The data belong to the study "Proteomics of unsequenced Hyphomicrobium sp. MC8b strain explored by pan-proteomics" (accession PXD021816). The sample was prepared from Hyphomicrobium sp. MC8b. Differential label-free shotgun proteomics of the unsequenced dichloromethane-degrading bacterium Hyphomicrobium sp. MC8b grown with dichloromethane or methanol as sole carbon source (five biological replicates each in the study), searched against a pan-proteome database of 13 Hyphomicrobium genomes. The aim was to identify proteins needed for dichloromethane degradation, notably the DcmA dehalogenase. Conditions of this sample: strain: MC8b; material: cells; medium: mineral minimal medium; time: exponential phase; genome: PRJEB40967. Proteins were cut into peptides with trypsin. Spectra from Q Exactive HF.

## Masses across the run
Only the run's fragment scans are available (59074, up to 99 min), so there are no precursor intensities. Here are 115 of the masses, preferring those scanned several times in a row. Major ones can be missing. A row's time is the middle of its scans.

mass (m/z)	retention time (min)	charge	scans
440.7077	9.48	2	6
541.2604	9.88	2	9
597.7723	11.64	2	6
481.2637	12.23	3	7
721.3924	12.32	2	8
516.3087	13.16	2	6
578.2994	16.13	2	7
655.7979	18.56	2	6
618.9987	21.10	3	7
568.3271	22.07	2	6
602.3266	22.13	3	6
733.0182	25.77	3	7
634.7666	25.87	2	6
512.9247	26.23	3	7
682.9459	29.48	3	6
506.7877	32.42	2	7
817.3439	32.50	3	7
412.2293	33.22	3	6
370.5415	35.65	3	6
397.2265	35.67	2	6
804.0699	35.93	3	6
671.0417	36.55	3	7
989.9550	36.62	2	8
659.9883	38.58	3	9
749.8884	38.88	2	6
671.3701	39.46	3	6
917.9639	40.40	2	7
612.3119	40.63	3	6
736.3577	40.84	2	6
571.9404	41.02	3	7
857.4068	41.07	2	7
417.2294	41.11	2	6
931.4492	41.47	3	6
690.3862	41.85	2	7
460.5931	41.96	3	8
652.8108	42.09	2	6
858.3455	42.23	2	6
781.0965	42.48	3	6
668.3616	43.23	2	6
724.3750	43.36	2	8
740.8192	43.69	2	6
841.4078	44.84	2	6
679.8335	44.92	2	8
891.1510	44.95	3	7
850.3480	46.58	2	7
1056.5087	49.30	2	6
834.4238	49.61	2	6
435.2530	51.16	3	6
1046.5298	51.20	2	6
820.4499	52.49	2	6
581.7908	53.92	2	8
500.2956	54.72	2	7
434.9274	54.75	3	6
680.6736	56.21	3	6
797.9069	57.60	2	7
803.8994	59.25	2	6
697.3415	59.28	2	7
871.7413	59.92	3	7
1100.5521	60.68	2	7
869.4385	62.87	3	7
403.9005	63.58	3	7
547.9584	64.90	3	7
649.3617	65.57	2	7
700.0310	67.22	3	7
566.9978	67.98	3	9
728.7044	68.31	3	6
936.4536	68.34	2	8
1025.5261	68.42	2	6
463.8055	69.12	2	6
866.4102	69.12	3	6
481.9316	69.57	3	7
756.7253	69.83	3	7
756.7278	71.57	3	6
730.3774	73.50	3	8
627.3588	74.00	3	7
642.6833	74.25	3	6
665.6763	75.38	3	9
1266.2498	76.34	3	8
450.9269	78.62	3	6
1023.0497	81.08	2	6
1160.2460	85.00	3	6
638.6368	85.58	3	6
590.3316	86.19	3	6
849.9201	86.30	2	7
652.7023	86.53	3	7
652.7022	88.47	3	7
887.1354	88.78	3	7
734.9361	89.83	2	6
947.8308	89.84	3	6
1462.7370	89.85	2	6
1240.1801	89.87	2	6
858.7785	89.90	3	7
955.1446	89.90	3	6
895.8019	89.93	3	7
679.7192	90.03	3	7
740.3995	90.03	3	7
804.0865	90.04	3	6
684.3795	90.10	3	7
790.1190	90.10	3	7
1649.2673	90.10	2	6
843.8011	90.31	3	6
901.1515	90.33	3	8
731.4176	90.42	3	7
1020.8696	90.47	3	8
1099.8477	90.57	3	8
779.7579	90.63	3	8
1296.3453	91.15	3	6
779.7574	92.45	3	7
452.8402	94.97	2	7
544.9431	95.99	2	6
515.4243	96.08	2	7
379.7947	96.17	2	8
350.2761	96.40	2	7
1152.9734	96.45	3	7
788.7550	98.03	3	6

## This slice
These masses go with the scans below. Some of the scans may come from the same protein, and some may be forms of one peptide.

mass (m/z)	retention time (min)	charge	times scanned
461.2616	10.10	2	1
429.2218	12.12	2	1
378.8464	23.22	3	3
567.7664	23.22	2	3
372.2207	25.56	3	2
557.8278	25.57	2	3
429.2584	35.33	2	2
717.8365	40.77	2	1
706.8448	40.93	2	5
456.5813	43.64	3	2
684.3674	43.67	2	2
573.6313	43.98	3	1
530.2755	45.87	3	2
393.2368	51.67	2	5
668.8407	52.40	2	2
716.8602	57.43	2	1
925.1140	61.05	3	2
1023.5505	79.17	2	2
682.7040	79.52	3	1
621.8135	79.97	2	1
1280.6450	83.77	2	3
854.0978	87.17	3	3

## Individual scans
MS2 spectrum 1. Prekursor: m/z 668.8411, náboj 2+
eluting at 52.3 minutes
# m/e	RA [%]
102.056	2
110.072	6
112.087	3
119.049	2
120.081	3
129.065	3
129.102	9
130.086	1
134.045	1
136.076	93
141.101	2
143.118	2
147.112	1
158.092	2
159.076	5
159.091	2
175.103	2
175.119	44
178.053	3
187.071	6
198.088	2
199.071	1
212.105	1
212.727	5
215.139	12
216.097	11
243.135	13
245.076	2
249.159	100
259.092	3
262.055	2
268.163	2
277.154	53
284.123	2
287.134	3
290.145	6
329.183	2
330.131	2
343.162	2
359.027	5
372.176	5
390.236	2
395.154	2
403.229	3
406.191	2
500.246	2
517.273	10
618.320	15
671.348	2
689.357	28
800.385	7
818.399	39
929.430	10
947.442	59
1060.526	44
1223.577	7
Candidates:
#1 LYIEEATNIDR, probability 0.99
Protein: Succinate--CoA ligase [ADP-forming] subunit beta (sucC, A0A1I7NRW1, Hyphomicrobium facile)
Fragment annotation:
ion	m/z
a2	249.159
Y immonium	136.076
y8	947.442
b2	277.154
y1	175.119
y9	1060.526
y7	818.399
y6	689.357
y5	618.320
int IE	243.135
int IE-CO	215.139
int TN	216.097
y8-H2O	929.430
y4	517.273
y7-H2O	800.385
y2	290.145
int IEE	372.176
y3	403.229
R-NH3 immonium	112.087
int EE	259.092
int ATN	287.134
b3	390.236
y4-NH3	500.246
E immonium	102.056
y1-NH3	158.092
int NID	343.162
int EEA	330.131
int TNI	329.183
y6-H2O	671.348
int TN-H2O	198.088

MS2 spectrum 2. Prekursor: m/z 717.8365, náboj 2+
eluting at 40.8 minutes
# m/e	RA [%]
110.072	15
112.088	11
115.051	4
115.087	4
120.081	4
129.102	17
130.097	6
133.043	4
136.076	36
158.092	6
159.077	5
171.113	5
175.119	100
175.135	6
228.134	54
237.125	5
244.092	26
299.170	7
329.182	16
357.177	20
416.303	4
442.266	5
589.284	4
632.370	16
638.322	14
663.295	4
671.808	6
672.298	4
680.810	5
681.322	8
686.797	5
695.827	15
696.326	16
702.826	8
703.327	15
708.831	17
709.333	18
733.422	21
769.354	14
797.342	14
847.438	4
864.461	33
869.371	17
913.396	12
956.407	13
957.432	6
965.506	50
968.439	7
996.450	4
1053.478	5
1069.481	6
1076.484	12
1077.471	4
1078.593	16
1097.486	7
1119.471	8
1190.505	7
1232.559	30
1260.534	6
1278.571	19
Candidates:
#1 GGLAYSPEQATYR plus a sodium ion in place of a proton (+21.982 Da), site not determined, probability 0.90
Protein: Succinate--CoA ligase [ADP-forming] subunit beta (sucC, A0A1I7NRW1, Hyphomicrobium facile)
Fragment annotation:
ion	m/z
y1	175.119
b3	228.134
Y immonium	136.076
a12	1232.559
parent-H2O²⁺ 13C	709.333
parent-H2O²⁺	708.831
y7-NH3	869.371
b8	797.342
y5	638.322
a8	769.354
y8-NH3	956.407
R-NH3 immonium	112.088
y9-NH3	1119.471
b4	299.170
y10-NH3	1190.505
b11	1097.486
a10	968.439
y1-NH3	158.092
b12	1260.534
int GL	171.113
y12-NH3²⁺	680.810
b2	115.051
b10	996.450

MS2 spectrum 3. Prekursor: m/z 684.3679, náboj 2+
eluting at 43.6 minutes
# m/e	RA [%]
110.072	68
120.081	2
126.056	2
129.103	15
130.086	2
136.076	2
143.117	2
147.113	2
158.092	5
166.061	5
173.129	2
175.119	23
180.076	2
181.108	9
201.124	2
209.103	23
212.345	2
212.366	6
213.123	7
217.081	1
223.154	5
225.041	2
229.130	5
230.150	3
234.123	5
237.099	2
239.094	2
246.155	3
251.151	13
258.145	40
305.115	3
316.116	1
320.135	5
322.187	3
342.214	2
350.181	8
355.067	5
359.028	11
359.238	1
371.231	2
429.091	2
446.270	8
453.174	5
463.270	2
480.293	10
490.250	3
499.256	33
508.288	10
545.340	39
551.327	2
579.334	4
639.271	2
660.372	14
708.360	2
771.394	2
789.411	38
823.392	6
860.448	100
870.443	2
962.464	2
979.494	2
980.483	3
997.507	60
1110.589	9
Candidates:
#1 SGILHAEDVSLAR, probability 0.99
Protein: Diaminopimelate decarboxylase (lysA, A0A1I7MTI9, Hyphomicrobium facile)
Fragment annotation:
ion	m/z
y8	860.448
H immonium	110.072
y9	997.507
b3	258.145
y5	545.340
y7	789.411
y9²⁺	499.256
y1	175.119
int HA	209.103
y6	660.372
int LH	251.151
a5	480.293
b5	508.288
y10	1110.589
int HA-CO	181.108
y4	446.270
b8	823.392
int LH-CO	223.154
int HAED	453.174
y1-NH3	158.092
y2-NH3	229.130
y9-H2O²⁺	490.250
y2	246.155
int LHA	322.187
a3	230.150
y9-NH3	980.483
y7-H2O	771.394
y9-H2O	979.494
b4	371.231
int SL-CO	173.129
int SL	201.124
y3-NH3	342.214
b7	708.360
y3	359.238
int AED	316.116

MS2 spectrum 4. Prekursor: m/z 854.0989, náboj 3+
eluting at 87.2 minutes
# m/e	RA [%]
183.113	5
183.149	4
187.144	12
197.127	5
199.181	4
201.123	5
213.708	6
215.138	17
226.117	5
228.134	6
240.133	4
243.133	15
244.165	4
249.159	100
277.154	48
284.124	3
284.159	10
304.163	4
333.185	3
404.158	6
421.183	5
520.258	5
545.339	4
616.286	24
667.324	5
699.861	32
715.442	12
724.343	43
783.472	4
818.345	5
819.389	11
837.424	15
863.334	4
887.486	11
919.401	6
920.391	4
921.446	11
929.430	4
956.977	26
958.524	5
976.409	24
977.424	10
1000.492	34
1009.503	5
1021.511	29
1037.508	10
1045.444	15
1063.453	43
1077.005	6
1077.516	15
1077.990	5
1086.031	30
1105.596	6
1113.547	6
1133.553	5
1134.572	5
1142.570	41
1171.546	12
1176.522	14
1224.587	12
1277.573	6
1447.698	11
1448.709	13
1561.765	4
Candidates:
#1 LYIEEATNIDREIYLGFVMDR, probability 0.99
Protein: Succinate--CoA ligase [ADP-forming] subunit beta (sucC, A0A1I7NRW1, Hyphomicrobium facile)
Fragment annotation:
ion	m/z
a2	249.159
b2	277.154
y6	724.343
y19²⁺	1142.570
y8	1000.492
y11²⁺	699.861
y18²⁺	1086.031
y17²⁺	1021.511
y16²⁺	956.977
int IE-CO	215.138
y18-NH3²⁺	1077.516
int IE	243.133
y7	837.424
b12 13C	1448.709
y10-H2O	1224.587
b12	1447.698
y15²⁺	921.446
int NI	228.134
y18-H2O²⁺	1077.005
y3-NH3	404.158
y5	667.324
y19-H2O²⁺	1133.553
y4	520.258
y3	421.183
int GFV	304.163

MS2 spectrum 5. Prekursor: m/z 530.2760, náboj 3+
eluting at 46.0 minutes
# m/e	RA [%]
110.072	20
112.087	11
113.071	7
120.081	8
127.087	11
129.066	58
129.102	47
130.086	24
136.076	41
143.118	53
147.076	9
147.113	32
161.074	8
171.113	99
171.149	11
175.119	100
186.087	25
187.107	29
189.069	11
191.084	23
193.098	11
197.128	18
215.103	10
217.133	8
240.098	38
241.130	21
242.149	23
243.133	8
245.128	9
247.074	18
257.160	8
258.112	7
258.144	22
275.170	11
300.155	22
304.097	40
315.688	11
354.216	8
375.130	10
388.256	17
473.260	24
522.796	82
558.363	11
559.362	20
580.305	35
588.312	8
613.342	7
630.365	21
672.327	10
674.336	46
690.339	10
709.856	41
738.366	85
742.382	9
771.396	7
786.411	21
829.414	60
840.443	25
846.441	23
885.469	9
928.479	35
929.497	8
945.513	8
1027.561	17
Candidates:
#1 LGAGMDVVSEGELRR, probability 0.99
Protein: Diaminopimelate decarboxylase (lysA, A0A1I7MTI9, Hyphomicrobium facile)
Fragment annotation:
ion	m/z
y1	175.119
b2	171.113
y14²⁺	738.366
y9²⁺	522.796
y7-NH3	829.414
int GA	129.066
a2	143.118
y12²⁺	674.336
y13²⁺	709.856
int GMD	304.097
y10²⁺	580.305
y8-NH3	928.479
int VS	187.107
int GAG	186.087
y8²⁺	473.260
b3	242.149
y7	846.441
int GEL	300.155
y5	630.365
int MD	247.074
y9-NH3	1027.561
int GM	189.069
y5²⁺	315.688
R-NH3 immonium	112.087
int DV	215.103
int AGMD	375.130
y6-NH3	742.382
y8	945.513
int EL	243.133
int GM-CO	161.074
y5-NH3	613.342

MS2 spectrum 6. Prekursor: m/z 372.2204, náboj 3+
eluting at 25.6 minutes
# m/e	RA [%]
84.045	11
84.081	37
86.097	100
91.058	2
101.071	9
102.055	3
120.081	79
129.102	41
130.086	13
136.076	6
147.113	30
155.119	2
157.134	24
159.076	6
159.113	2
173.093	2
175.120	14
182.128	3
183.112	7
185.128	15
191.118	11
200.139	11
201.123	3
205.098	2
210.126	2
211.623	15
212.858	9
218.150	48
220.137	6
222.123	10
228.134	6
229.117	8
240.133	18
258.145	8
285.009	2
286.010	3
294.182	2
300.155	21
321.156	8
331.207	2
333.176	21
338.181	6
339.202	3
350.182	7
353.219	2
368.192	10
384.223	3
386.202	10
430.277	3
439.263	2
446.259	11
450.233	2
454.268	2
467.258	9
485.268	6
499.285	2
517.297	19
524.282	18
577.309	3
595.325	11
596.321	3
Candidates:
#1 EKQVLALDAK, probability 0.99
Protein: a variant or close relative of Succinate--CoA ligase [ADP-forming] subunit beta (sucC, A0A1I7NRW1, Hyphomicrobium facile)
Fragment annotation:
ion	m/z
L/I immonium	86.097
y2	218.150
y1-H2O	129.102
K-NH3 immonium	84.081
y1	147.113
int LA-CO	157.134
y3	333.176
int ALD	300.155
y5	517.297
b2-H2O	240.133
int LA	185.128
y1-NH3	130.086
y2-H2O	200.139
y4	446.259
E-H2O immonium	84.045
b3	386.202
b3-H2O	368.192
b4-H2O	467.258
Q immonium	101.071
b2	258.145
int LD	229.117
b4	485.268
int QV	228.134
a1	102.055
y2-NH3	201.123
y5-H2O	499.285

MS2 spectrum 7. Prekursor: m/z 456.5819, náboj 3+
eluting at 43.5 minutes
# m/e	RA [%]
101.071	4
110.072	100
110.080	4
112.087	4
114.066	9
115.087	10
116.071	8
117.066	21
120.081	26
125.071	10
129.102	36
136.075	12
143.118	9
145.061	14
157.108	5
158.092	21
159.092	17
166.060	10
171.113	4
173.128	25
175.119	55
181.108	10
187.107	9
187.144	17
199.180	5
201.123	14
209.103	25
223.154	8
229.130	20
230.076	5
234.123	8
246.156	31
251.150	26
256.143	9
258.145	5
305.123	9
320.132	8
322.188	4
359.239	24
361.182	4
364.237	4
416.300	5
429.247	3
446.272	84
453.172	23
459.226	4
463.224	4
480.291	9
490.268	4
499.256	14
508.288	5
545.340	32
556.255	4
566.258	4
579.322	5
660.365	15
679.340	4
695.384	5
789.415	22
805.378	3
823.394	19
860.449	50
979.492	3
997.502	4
Same neutral mass as scan 3, at another charge and at about the same time. The peaks in common include scan 3's y3, y4, y5, y6, y7, y8, y9 and y9²⁺.
Candidates:
#1 SGILHAEDVSLAR, probability 0.99
Protein: Diaminopimelate decarboxylase (lysA, A0A1I7MTI9, Hyphomicrobium facile)
Fragment annotation:
ion	m/z
H immonium	110.072
y4	446.272
y1	175.119
y8	860.449
y5	545.340
y2	246.156
int LH	251.150
int HA	209.103
int SL-CO	173.128
y3	359.239
int HAED	453.172
y7	789.415
y1-NH3	158.092
a2	117.066
y2-NH3	229.130
b8	823.394
y6	660.365
int SL	201.123
b2	145.061
y9²⁺	499.256
int HA-CO	181.108
int GI-CO	143.118
a5	480.291
int VS	187.107
int LH-CO	223.154
b5	508.288
b6	579.322
b3	258.145
y1-H2O	157.108
y9	997.502
int LHA	322.188
R-NH3 immonium	112.087
int ILH	364.237
int GI	171.113
y4-NH3	429.247
b8-H2O	805.378
y9-H2O	979.492

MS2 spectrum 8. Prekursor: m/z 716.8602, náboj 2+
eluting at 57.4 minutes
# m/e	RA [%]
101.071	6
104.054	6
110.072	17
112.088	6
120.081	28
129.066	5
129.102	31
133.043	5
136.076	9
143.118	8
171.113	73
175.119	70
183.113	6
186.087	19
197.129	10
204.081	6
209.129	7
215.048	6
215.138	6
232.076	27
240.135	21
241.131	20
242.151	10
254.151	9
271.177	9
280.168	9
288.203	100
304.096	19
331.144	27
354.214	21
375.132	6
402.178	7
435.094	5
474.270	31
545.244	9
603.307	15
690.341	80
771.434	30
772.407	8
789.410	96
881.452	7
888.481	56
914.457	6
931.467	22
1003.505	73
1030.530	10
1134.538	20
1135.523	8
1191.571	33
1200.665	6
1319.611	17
Against scan 5, this peptide measures about 156.10 Da lighter. The peaks in common include scan 5's b2, b3 and y1. Moved by the same mass: that scan's y5 to 474.270 (y4 here), y7 to 690.341 (y6 here), y8 to 789.410 (y7 here).
Candidates:
#1 LGAGMDVVSEGELR, probability 0.99
Protein: Diaminopimelate decarboxylase (lysA, A0A1I7MTI9, Hyphomicrobium facile)
Fragment annotation:
ion	m/z
y2	288.203
y7	789.410
y6	690.341
b2	171.113
y9	1003.505
y1	175.119
y8	888.481
y11	1191.571
y4	474.270
y10	1134.538
int GMD	304.096
int GAG	186.087
y13	1319.611
y5	603.307
b3	242.151
y2-NH3	271.177
b6	545.244
a2	143.118
int AGMD	375.132
M immonium	104.054
int GA-CO	101.071
R-NH3 immonium	112.088
int GA	129.066

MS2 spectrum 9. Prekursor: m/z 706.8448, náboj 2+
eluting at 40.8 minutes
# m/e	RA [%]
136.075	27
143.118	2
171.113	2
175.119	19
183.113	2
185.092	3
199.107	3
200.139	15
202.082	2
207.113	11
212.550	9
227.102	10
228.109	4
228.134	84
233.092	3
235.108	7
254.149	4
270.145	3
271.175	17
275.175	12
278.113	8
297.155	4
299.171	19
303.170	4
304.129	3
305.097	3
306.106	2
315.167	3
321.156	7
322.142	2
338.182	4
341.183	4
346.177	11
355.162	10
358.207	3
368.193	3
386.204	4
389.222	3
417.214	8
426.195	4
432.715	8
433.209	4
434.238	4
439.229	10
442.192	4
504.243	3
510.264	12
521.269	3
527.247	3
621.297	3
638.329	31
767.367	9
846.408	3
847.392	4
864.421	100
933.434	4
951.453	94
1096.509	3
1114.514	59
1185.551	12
Against scan 2, this peptide measures about 21.98 Da lighter. Shared peaks include that scan's b3, b4, y1 and y5.
Candidates:
#1 GGLAYSPEQATYR, probability 0.99
Protein: Succinate--CoA ligase [ADP-forming] subunit beta (sucC, A0A1I7NRW1, Hyphomicrobium facile)
Fragment annotation:
ion	m/z
y7	864.421
y8	951.453
b3	228.134
y9	1114.514
y5	638.329
Y immonium	136.075
b4	299.171
y1	175.119
a4	271.175
a3	200.139
y4	510.264
y10	1185.551
int AY-CO	207.113
y3	439.229
int PEQ	355.162
int PE	227.102
y6	767.367
y7²⁺	432.715
y2-NH3	321.156
int AY	235.108
y8-H2O	933.434
int PEQA	426.195
int SPEQ	442.192
y7-NH3	847.392
y2	338.182
y7-H2O	846.408
int AYS-H2O	304.129
y9-H2O	1096.509
int SP	185.092
int PE-CO	199.107
y5-NH3	621.297
int PEQAT	527.247
int AYS	322.142
int GL	171.113
int GL-CO	143.118

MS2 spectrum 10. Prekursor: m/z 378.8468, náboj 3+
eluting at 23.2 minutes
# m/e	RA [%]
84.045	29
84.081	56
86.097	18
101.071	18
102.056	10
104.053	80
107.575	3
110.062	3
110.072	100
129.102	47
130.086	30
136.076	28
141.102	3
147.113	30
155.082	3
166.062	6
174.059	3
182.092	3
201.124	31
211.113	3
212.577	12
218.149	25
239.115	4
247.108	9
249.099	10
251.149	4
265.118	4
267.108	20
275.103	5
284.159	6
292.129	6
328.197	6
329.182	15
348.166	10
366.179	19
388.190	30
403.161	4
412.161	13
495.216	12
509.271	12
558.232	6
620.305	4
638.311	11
Candidates:
#1 MDIHEYQAK, probability 0.99
Protein: Succinate--CoA ligase [ADP-forming] subunit beta (sucC, A0A1I7NRW1, Hyphomicrobium facile)
Fragment annotation:
ion	m/z
H immonium	110.072
M immonium	104.053
K-NH3 immonium	84.081
y1-H2O	129.102
y2-NH3	201.124
y1	147.113
y1-NH3	130.086
y6²⁺	388.190
E-H2O immonium	84.045
Y immonium	136.076
y2	218.149
int HE	267.108
int DIH	366.179
L/I immonium	86.097
Q immonium	101.071
y3-NH3	329.182
int DIHE	495.216
y4	509.271
y5	638.311
int HE-H2O	249.099
E immonium	102.056
int HEYQ	558.232
y3-H2O	328.197
int YQ	292.129
int HE-CO	239.115
y5-H2O	620.305
int IH	251.149

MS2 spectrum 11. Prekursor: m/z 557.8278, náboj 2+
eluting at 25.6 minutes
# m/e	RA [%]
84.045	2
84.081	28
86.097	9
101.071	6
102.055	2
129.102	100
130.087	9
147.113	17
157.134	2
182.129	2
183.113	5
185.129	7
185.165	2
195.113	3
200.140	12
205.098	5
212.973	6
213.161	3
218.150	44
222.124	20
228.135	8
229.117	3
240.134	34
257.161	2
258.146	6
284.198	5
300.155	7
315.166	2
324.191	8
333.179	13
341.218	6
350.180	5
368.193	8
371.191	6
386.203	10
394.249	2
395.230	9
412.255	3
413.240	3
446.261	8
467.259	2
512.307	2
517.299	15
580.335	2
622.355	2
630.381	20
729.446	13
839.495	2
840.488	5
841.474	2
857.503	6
Same neutral mass as scan 6, in a different charge state and at about the same time. Recurring here: scan 6's b2, b3, y1, y2, y3, y4 and y5.
Candidates:
#1 EKQVLALDAK, probability 0.99
Protein: a variant or close relative of Succinate--CoA ligase [ADP-forming] subunit beta (sucC, A0A1I7NRW1, Hyphomicrobium facile)
Fragment annotation:
ion	m/z
y1-H2O	129.102
y2	218.150
b2-H2O	240.134
K-NH3 immonium	84.081
y6	630.381
y1	147.113
y5	517.299
y7	729.446
y3	333.179
y2-H2O	200.140
b3	386.203
y1-NH3	130.087
L/I immonium	86.097
y4	446.261
int QV	228.135
b3-H2O	368.193
int ALD	300.155
int LA	185.129
y8	857.503
Q immonium	101.071
b2	258.146
int QVL	341.218
int ALDA	371.191
y8-NH3	840.488
int VLA	284.198
int LALD	413.240
int QVLA	412.255
int VL	213.161
int LD	229.117
b4-H2O	467.259
E-H2O immonium	84.045
int KQ	257.161
y3-H2O	315.166
y8-H2O	839.495
int VL-CO	185.165
a1	102.055
int LA-CO	157.134

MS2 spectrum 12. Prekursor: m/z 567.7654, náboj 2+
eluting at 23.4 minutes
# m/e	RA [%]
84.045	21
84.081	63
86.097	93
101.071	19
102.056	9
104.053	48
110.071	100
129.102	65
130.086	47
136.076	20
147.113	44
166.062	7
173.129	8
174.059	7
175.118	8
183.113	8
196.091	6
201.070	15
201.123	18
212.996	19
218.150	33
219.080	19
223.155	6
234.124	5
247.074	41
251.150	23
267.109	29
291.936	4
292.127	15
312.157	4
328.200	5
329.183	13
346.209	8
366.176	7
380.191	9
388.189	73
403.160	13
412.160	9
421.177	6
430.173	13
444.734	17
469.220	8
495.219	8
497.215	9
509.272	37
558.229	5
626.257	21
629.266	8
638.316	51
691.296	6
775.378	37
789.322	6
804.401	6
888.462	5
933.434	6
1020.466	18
The same neutral mass as scan 10, at another charge and at about the same time. Shared peaks include scan 10's y1, y2, y4, y5 and y6²⁺.
Candidates:
#1 MDIHEYQAK, probability 0.99
Protein: Succinate--CoA ligase [ADP-forming] subunit beta (sucC, A0A1I7NRW1, Hyphomicrobium facile)
Fragment annotation:
ion	m/z
H immonium	110.071
L/I immonium	86.097
y6²⁺	388.189
y1-H2O	129.102
K-NH3 immonium	84.081
y5	638.316
M immonium	104.053
y1-NH3	130.086
y1	147.113
b2	247.074
y6	775.378
y4	509.272
y2	218.150
int HE	267.109
int IH	251.150
E-H2O immonium	84.045
b5	626.257
Y immonium	136.076
Q immonium	101.071
a2	219.080
y2-NH3	201.123
y7²⁺	444.734
int YQ	292.127
y3-NH3	329.183
int HEY	430.173
b4	497.215
E immonium	102.056
int HEY-H2O	412.160
int IHE	380.191
y3	346.209
a4	469.220
int DIHE	495.219
int DIH	366.176
b6	789.322
int IH-CO	223.155
int HEYQ	558.229
y3-H2O	328.200
y7	888.462

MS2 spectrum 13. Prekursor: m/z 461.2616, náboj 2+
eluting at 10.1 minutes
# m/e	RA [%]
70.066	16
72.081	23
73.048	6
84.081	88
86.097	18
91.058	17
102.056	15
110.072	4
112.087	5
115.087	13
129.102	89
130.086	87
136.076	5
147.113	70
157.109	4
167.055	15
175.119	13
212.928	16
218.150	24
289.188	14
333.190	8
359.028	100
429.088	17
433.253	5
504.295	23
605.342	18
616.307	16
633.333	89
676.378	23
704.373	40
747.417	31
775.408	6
Candidates:
#1 RLYAEAAK, probability 0.99
Protein: Diaminopimelate decarboxylase (lysA, A0A1I7MTI9, Hyphomicrobium facile)
Fragment annotation:
ion	m/z
b5	633.333
y1-H2O	129.102
K-NH3 immonium	84.081
y1-NH3	130.086
y1	147.113
b6	704.373
a7	747.417
y2	218.150
b4	504.295
a6	676.378
L/I immonium	86.097
a5	605.342
b5-NH3	616.307
E immonium	102.056
y3	289.188
b7	775.408
Y immonium	136.076
R-NH3 immonium	112.087
b3	433.253

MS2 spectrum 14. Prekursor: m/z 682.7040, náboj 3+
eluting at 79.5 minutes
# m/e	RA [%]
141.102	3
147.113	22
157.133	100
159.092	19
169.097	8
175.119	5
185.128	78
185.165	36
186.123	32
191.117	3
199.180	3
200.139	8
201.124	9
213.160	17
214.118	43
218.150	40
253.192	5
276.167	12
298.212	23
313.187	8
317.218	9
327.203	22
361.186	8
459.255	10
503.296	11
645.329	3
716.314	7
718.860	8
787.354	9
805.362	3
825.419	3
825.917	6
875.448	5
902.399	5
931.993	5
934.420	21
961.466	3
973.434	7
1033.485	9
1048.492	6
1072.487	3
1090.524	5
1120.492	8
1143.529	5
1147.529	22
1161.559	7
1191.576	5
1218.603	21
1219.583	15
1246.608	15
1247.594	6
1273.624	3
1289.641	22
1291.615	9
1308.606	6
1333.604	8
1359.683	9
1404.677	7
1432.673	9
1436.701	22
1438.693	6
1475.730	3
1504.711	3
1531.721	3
Candidates:
#1 AILVNVFAGINRC(+57.02)DWVAK, probability 0.99
Protein: a variant or close relative of Succinate--CoA ligase [ADP-forming] subunit beta (sucC, A0A1I7NRW1, Hyphomicrobium facile)
Fragment annotation:
ion	m/z
a2	157.133
b2	185.128
int VN	214.118
y2	218.150
int LV-CO	185.165
int VN-CO	186.123
b3	298.212
y11	1289.641
y1	147.113
int LVN	327.203
y12	1436.701
y10	1218.603
W immonium	159.092
int LV	213.160
y4	503.296
y2-NH3	201.124
y3	317.218
int VNV	313.187
int NVF	361.186
y2-H2O	200.139
y12²⁺	718.860
y8	1048.492
y14²⁺ 13C	825.917
y14²⁺	825.419
y11²⁺	645.329

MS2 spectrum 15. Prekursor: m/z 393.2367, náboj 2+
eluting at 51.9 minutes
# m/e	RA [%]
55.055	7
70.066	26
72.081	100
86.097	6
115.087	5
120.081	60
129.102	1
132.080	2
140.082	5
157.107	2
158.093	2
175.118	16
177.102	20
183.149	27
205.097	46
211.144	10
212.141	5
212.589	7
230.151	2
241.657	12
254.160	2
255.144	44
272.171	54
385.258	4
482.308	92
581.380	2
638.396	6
Candidates:
#1 FGVPIPR, probability 0.99
Protein: Succinate--CoA ligase [ADP-forming] subunit beta (sucC, A0A1I7NRW1, Hyphomicrobium facile)
Fragment annotation:
ion	m/z
V immonium	72.081
y4	482.308
F immonium	120.081
y2	272.171
b2	205.097
y2-NH3	255.144
int PI-CO	183.149
P immonium	70.066
a2	177.102
y1	175.118
y4²⁺	241.657
int PI	211.144
y6	638.396
L/I immonium	86.097
y3	385.258
y1-NH3	158.093
y5	581.380
y2-H2O	254.160
y1-H2O	157.107

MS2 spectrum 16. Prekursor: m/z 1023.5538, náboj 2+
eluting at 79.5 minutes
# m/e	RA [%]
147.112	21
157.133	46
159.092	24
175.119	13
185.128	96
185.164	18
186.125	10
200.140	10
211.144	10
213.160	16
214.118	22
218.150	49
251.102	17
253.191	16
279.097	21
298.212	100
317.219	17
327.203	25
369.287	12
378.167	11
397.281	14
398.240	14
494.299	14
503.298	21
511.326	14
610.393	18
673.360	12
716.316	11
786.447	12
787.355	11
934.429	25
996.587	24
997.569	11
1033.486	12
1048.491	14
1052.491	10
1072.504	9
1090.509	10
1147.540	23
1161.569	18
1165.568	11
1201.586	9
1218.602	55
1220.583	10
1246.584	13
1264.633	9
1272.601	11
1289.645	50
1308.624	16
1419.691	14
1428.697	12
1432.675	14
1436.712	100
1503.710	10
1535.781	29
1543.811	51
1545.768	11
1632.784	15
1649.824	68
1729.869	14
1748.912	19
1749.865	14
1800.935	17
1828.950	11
The same neutral mass as scan 14, at another charge and at about the same time. The peaks in common include that scan's y1, y2, y3, y4, y8, y10, y11 and y12.
Candidates:
#1 AILVNVFAGINRC(+57.02)DWVAK, probability 0.99
Protein: a variant or close relative of Succinate--CoA ligase [ADP-forming] subunit beta (sucC, A0A1I7NRW1, Hyphomicrobium facile)
Fragment annotation:
ion	m/z
b3	298.212
y12	1436.712
b2	185.128
y14	1649.824
y10	1218.602
b14	1543.811
y11	1289.645
y2	218.150
a2	157.133
y13	1535.781
int LVN	327.203
W immonium	159.092
int VN	214.118
y1	147.112
y4	503.298
y15	1748.912
int LV-CO	185.164
b6	610.393
y9	1161.569
y3	317.219
int LV	213.160
y14-NH3	1632.784
y8	1048.491
b15	1729.869
b5-NH3	494.299
b5	511.326
y12-NH3	1419.691
b4	397.281
a4	369.287
y11-NH3	1272.601
b16	1828.950
int VN-CO	186.125
y2-H2O	200.140
y10-NH3	1201.586

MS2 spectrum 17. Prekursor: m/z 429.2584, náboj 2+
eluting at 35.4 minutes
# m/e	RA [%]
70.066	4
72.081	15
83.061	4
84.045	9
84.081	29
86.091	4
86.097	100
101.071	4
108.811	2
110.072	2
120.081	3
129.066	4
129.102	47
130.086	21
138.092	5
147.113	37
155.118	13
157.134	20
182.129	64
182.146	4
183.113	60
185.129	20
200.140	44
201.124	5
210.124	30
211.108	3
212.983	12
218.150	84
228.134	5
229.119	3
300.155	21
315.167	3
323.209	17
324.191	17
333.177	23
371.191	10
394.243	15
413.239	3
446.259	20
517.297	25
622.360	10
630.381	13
Against scan 6, this peptide measures about 257.14 Da lighter. Shared peaks include scan 6's y1, y2, y3, y4 and y5. Moved by the same mass: that scan's b4 to 228.134 (b2 here).
Candidates:
#1 QVLALDAK, probability 0.99
Protein: a variant or close relative of Succinate--CoA ligase [ADP-forming] subunit beta (sucC, A0A1I7NRW1, Hyphomicrobium facile)
Fragment annotation:
ion	m/z
L/I immonium	86.097
y2	218.150
y1-H2O	129.102
a2	200.140
y1	147.113
b2-H2O	210.124
K-NH3 immonium	84.081
y5	517.297
y3	333.177
int ALD	300.155
y1-NH3	130.086
int LA	185.129
int LA-CO	157.134
y4	446.259
b3-H2O	323.209
b3-NH3	324.191
b4-H2O	394.243
V immonium	72.081
y6	630.381
int ALDA	371.191
b6-H2O	622.360
Q-NH3 immonium	84.045
y2-NH3	201.124
b2	228.134
a1	101.071
b2-NH3	211.108
int LD	229.119
int LALD	413.239
y3-H2O	315.167

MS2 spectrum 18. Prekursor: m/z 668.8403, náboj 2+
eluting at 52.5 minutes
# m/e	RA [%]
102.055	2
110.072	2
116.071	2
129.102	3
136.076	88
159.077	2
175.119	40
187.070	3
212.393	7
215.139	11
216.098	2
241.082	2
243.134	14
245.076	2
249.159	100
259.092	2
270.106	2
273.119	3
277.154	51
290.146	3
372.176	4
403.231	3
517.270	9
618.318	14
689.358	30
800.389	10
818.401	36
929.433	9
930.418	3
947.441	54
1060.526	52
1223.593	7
The same precursor as scan 1 and at about the same time. The peaks in common include that scan's y2, y3, y4, y5, y6, y7, y8 and y9.
Candidates:
#1 LYIEEATNIDR, probability 0.99
Protein: Succinate--CoA ligase [ADP-forming] subunit beta (sucC, A0A1I7NRW1, Hyphomicrobium facile)
Fragment annotation:
ion	m/z
a2	249.159
Y immonium	136.076
y8	947.441
y9	1060.526
b2	277.154
y1	175.119
y7	818.401
y6	689.358
y5	618.318
int IE	243.134
int IE-CO	215.139
y7-H2O	800.389
y8-H2O	929.433
y4	517.270
y10	1223.593
int IEE	372.176
y3	403.231
y2-NH3	273.119
y2	290.146
y8-NH3	930.418
E immonium	102.055
int EE-H2O	241.082
int TN	216.098
int EE	259.092

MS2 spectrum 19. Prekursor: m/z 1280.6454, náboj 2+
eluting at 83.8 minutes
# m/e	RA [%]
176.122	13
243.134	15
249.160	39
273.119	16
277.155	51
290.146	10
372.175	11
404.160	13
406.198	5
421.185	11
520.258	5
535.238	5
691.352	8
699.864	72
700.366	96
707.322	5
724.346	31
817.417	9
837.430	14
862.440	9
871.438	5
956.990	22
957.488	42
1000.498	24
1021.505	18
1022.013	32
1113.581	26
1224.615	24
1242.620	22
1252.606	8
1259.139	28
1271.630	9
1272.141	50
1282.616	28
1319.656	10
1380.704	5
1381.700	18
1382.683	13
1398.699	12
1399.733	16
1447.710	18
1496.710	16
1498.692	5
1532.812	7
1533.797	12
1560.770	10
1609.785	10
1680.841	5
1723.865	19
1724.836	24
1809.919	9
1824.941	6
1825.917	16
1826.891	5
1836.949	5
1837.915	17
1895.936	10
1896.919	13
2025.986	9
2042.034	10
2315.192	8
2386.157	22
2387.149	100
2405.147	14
The same neutral mass as scan 4, at another charge, but 3 min earlier. Shared peaks include scan 4's y3, y4, y6, y7, y8, y11²⁺, y16²⁺ and y17²⁺.
Candidates:
#1 LYIEEATNIDREIYLGFVMDR, probability 0.99
Protein: Succinate--CoA ligase [ADP-forming] subunit beta (sucC, A0A1I7NRW1, Hyphomicrobium facile)
Fragment annotation:
ion	m/z
y11²⁺ 13C	700.366
y11²⁺	699.864
b2	277.155
parent-NH3²⁺	1272.141
y16²⁺ 13C	957.488
a2	249.160
y17²⁺ 13C	1022.013
y6	724.346
y9	1113.581
y10-H2O	1224.615
y8	1000.498
y16²⁺	956.990
b20	2386.157
y10	1242.620
b14	1723.865
y17²⁺	1021.505
y11-NH3	1381.700
b12	1447.710
y12-NH3	1496.710
y2-NH3	273.119
int IE	243.134
y7	837.430
y3-NH3	404.160
y11	1398.699
y3	421.185
int IEE	372.175
y2	290.146
y17	2042.034
b13	1560.770
y13-NH3	1609.785
y16-NH3	1895.936
parent-H2O²⁺	1271.630
b14²⁺	862.440
y11-NH3²⁺	691.352
int YIE	406.198
y11-H2O	1380.704
b15	1836.949
y6-NH3	707.322
y4	520.258
int YIEE	535.238

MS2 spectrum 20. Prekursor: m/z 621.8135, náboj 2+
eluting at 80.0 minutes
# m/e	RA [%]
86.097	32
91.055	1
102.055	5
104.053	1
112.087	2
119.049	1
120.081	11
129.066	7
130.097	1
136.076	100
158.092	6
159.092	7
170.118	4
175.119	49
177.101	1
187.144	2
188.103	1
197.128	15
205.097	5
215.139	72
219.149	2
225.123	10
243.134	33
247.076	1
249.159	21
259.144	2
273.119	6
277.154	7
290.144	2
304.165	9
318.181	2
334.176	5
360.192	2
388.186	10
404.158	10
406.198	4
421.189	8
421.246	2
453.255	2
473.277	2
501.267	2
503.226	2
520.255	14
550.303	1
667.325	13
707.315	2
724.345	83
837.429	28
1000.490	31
Against scan 4, this peptide measures about 1317.66 Da lighter. Shared peaks include scan 4's y3, y4, y5, y6, y7 and y8.
Candidates:
#1 EIYLGFVMDR, probability 0.99
Protein: Succinate--CoA ligase [ADP-forming] subunit beta (sucC, A0A1I7NRW1, Hyphomicrobium facile)
Fragment annotation:
ion	m/z
Y immonium	136.076
y6	724.345
a2	215.139
y1	175.119
b2	243.134
L/I immonium	86.097
y8	1000.490
y7	837.429
int IY-CO	249.159
y4	520.255
y5	667.325
F immonium	120.081
b3-H2O	388.186
y3-NH3	404.158
b2-H2O	225.123
int GFV	304.165
y3	421.189
int IY	277.154
y2-NH3	273.119
y1-NH3	158.092
int GF	205.097
int YLG	334.176
a1	102.055
b3	406.198
y4-NH3	503.226
y2	290.144
int LGF	318.181
y6-NH3	707.315
b4-H2O	501.267
R-NH3 immonium	112.087
int MD	247.076
M immonium	104.053
int GF-CO	177.101

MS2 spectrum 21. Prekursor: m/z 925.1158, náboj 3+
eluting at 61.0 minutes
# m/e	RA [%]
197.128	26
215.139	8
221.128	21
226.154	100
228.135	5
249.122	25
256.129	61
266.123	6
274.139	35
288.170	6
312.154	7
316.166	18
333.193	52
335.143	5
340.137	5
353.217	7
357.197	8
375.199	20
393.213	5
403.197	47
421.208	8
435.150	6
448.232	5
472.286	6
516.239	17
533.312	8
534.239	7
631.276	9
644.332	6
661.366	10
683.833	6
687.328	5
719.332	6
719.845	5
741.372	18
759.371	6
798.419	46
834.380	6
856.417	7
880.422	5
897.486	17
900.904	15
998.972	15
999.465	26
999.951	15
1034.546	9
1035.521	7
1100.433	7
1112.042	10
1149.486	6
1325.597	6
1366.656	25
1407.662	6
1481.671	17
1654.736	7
Candidates: no reliable match

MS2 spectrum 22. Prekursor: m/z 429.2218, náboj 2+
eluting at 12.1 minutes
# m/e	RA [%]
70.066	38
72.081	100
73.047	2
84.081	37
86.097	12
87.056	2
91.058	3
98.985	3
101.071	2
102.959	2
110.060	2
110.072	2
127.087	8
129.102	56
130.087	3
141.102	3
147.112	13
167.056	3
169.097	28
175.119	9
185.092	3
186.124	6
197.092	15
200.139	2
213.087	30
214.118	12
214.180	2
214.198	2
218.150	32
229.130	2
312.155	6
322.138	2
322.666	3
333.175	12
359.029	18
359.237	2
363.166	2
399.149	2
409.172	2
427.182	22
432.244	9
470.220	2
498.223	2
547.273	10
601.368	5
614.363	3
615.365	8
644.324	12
Candidates:
#1 VNPDVDAK, probability 0.99
Protein: Diaminopimelate decarboxylase (lysA, A0A1I7MTI9, Hyphomicrobium facile)
Fragment annotation:
ion	m/z
V immonium	72.081
y1-H2O	129.102
P immonium	70.066
K-NH3 immonium	84.081
y2	218.150
int PD	213.087
int PDVD	427.182
b2-NH3	197.092
y1	147.112
b2	214.118
y3	333.175
y6	644.324
y5	547.273
y4	432.244
int PDV	312.155
a2	186.124
y6²⁺	322.666
y1-NH3	130.087
int PD-CO	185.092
y2-H2O	200.139
b4-NH3	409.172
N immonium	87.056

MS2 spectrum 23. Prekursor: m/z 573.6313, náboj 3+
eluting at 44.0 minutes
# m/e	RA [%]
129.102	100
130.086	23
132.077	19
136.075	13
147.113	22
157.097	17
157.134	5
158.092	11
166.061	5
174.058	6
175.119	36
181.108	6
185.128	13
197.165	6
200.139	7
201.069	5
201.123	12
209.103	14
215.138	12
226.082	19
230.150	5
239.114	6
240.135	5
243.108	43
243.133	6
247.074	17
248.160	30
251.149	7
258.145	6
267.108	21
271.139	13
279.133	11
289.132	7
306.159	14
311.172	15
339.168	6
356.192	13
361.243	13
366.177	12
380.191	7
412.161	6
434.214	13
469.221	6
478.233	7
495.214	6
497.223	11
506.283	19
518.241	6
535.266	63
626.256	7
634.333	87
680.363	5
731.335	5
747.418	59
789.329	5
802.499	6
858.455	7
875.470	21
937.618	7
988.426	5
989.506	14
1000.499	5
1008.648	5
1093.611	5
Candidates: no peptide assigned

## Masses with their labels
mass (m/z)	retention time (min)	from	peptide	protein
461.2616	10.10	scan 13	RLYAEAAK	lysA
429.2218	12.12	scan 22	VNPDVDAK	lysA
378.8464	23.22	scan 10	MDIHEYQAK	sucC
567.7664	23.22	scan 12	MDIHEYQAK	sucC
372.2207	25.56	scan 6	EKQVLALDAK	a variant or close relative of sucC
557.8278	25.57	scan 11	EKQVLALDAK	a variant or close relative of sucC
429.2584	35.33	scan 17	QVLALDAK	a variant or close relative of sucC
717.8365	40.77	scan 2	GGLAYSPEQATYR plus a sodium ion in place of a proton (+21.982 Da), site not determined	sucC
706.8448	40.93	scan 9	GGLAYSPEQATYR	sucC
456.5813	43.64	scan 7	SGILHAEDVSLAR	lysA
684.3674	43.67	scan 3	SGILHAEDVSLAR	lysA
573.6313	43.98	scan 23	unassigned	-
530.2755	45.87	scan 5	LGAGMDVVSEGELRR	lysA
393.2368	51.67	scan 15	FGVPIPR	sucC
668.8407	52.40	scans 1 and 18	LYIEEATNIDR	sucC
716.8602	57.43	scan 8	LGAGMDVVSEGELR	lysA
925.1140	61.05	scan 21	unassigned	-
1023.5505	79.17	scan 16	AILVNVFAGINRC(+57.02)DWVAK	a variant or close relative of sucC
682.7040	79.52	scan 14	AILVNVFAGINRC(+57.02)DWVAK	a variant or close relative of sucC
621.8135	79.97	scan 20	EIYLGFVMDR	sucC
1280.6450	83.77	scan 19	LYIEEATNIDREIYLGFVMDR	sucC
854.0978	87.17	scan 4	LYIEEATNIDREIYLGFVMDR	sucC

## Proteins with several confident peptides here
- Scans 1, 2, 4, 6, 9, 10, 11, 12, 14, 15, 16, 17, 18, 19 and 20: 9 peptides of Succinate--CoA ligase [ADP-forming] subunit beta (sucC, A0A1I7NRW1, Hyphomicrobium facile) or of its close relatives.
- Scans 3, 5, 7, 8, 13 and 22: 5 peptides of Diaminopimelate decarboxylase (lysA, A0A1I7MTI9, Hyphomicrobium facile). These scans cover residues 8-20, 74-88, 150-157 and 180-187 of its 423 residues.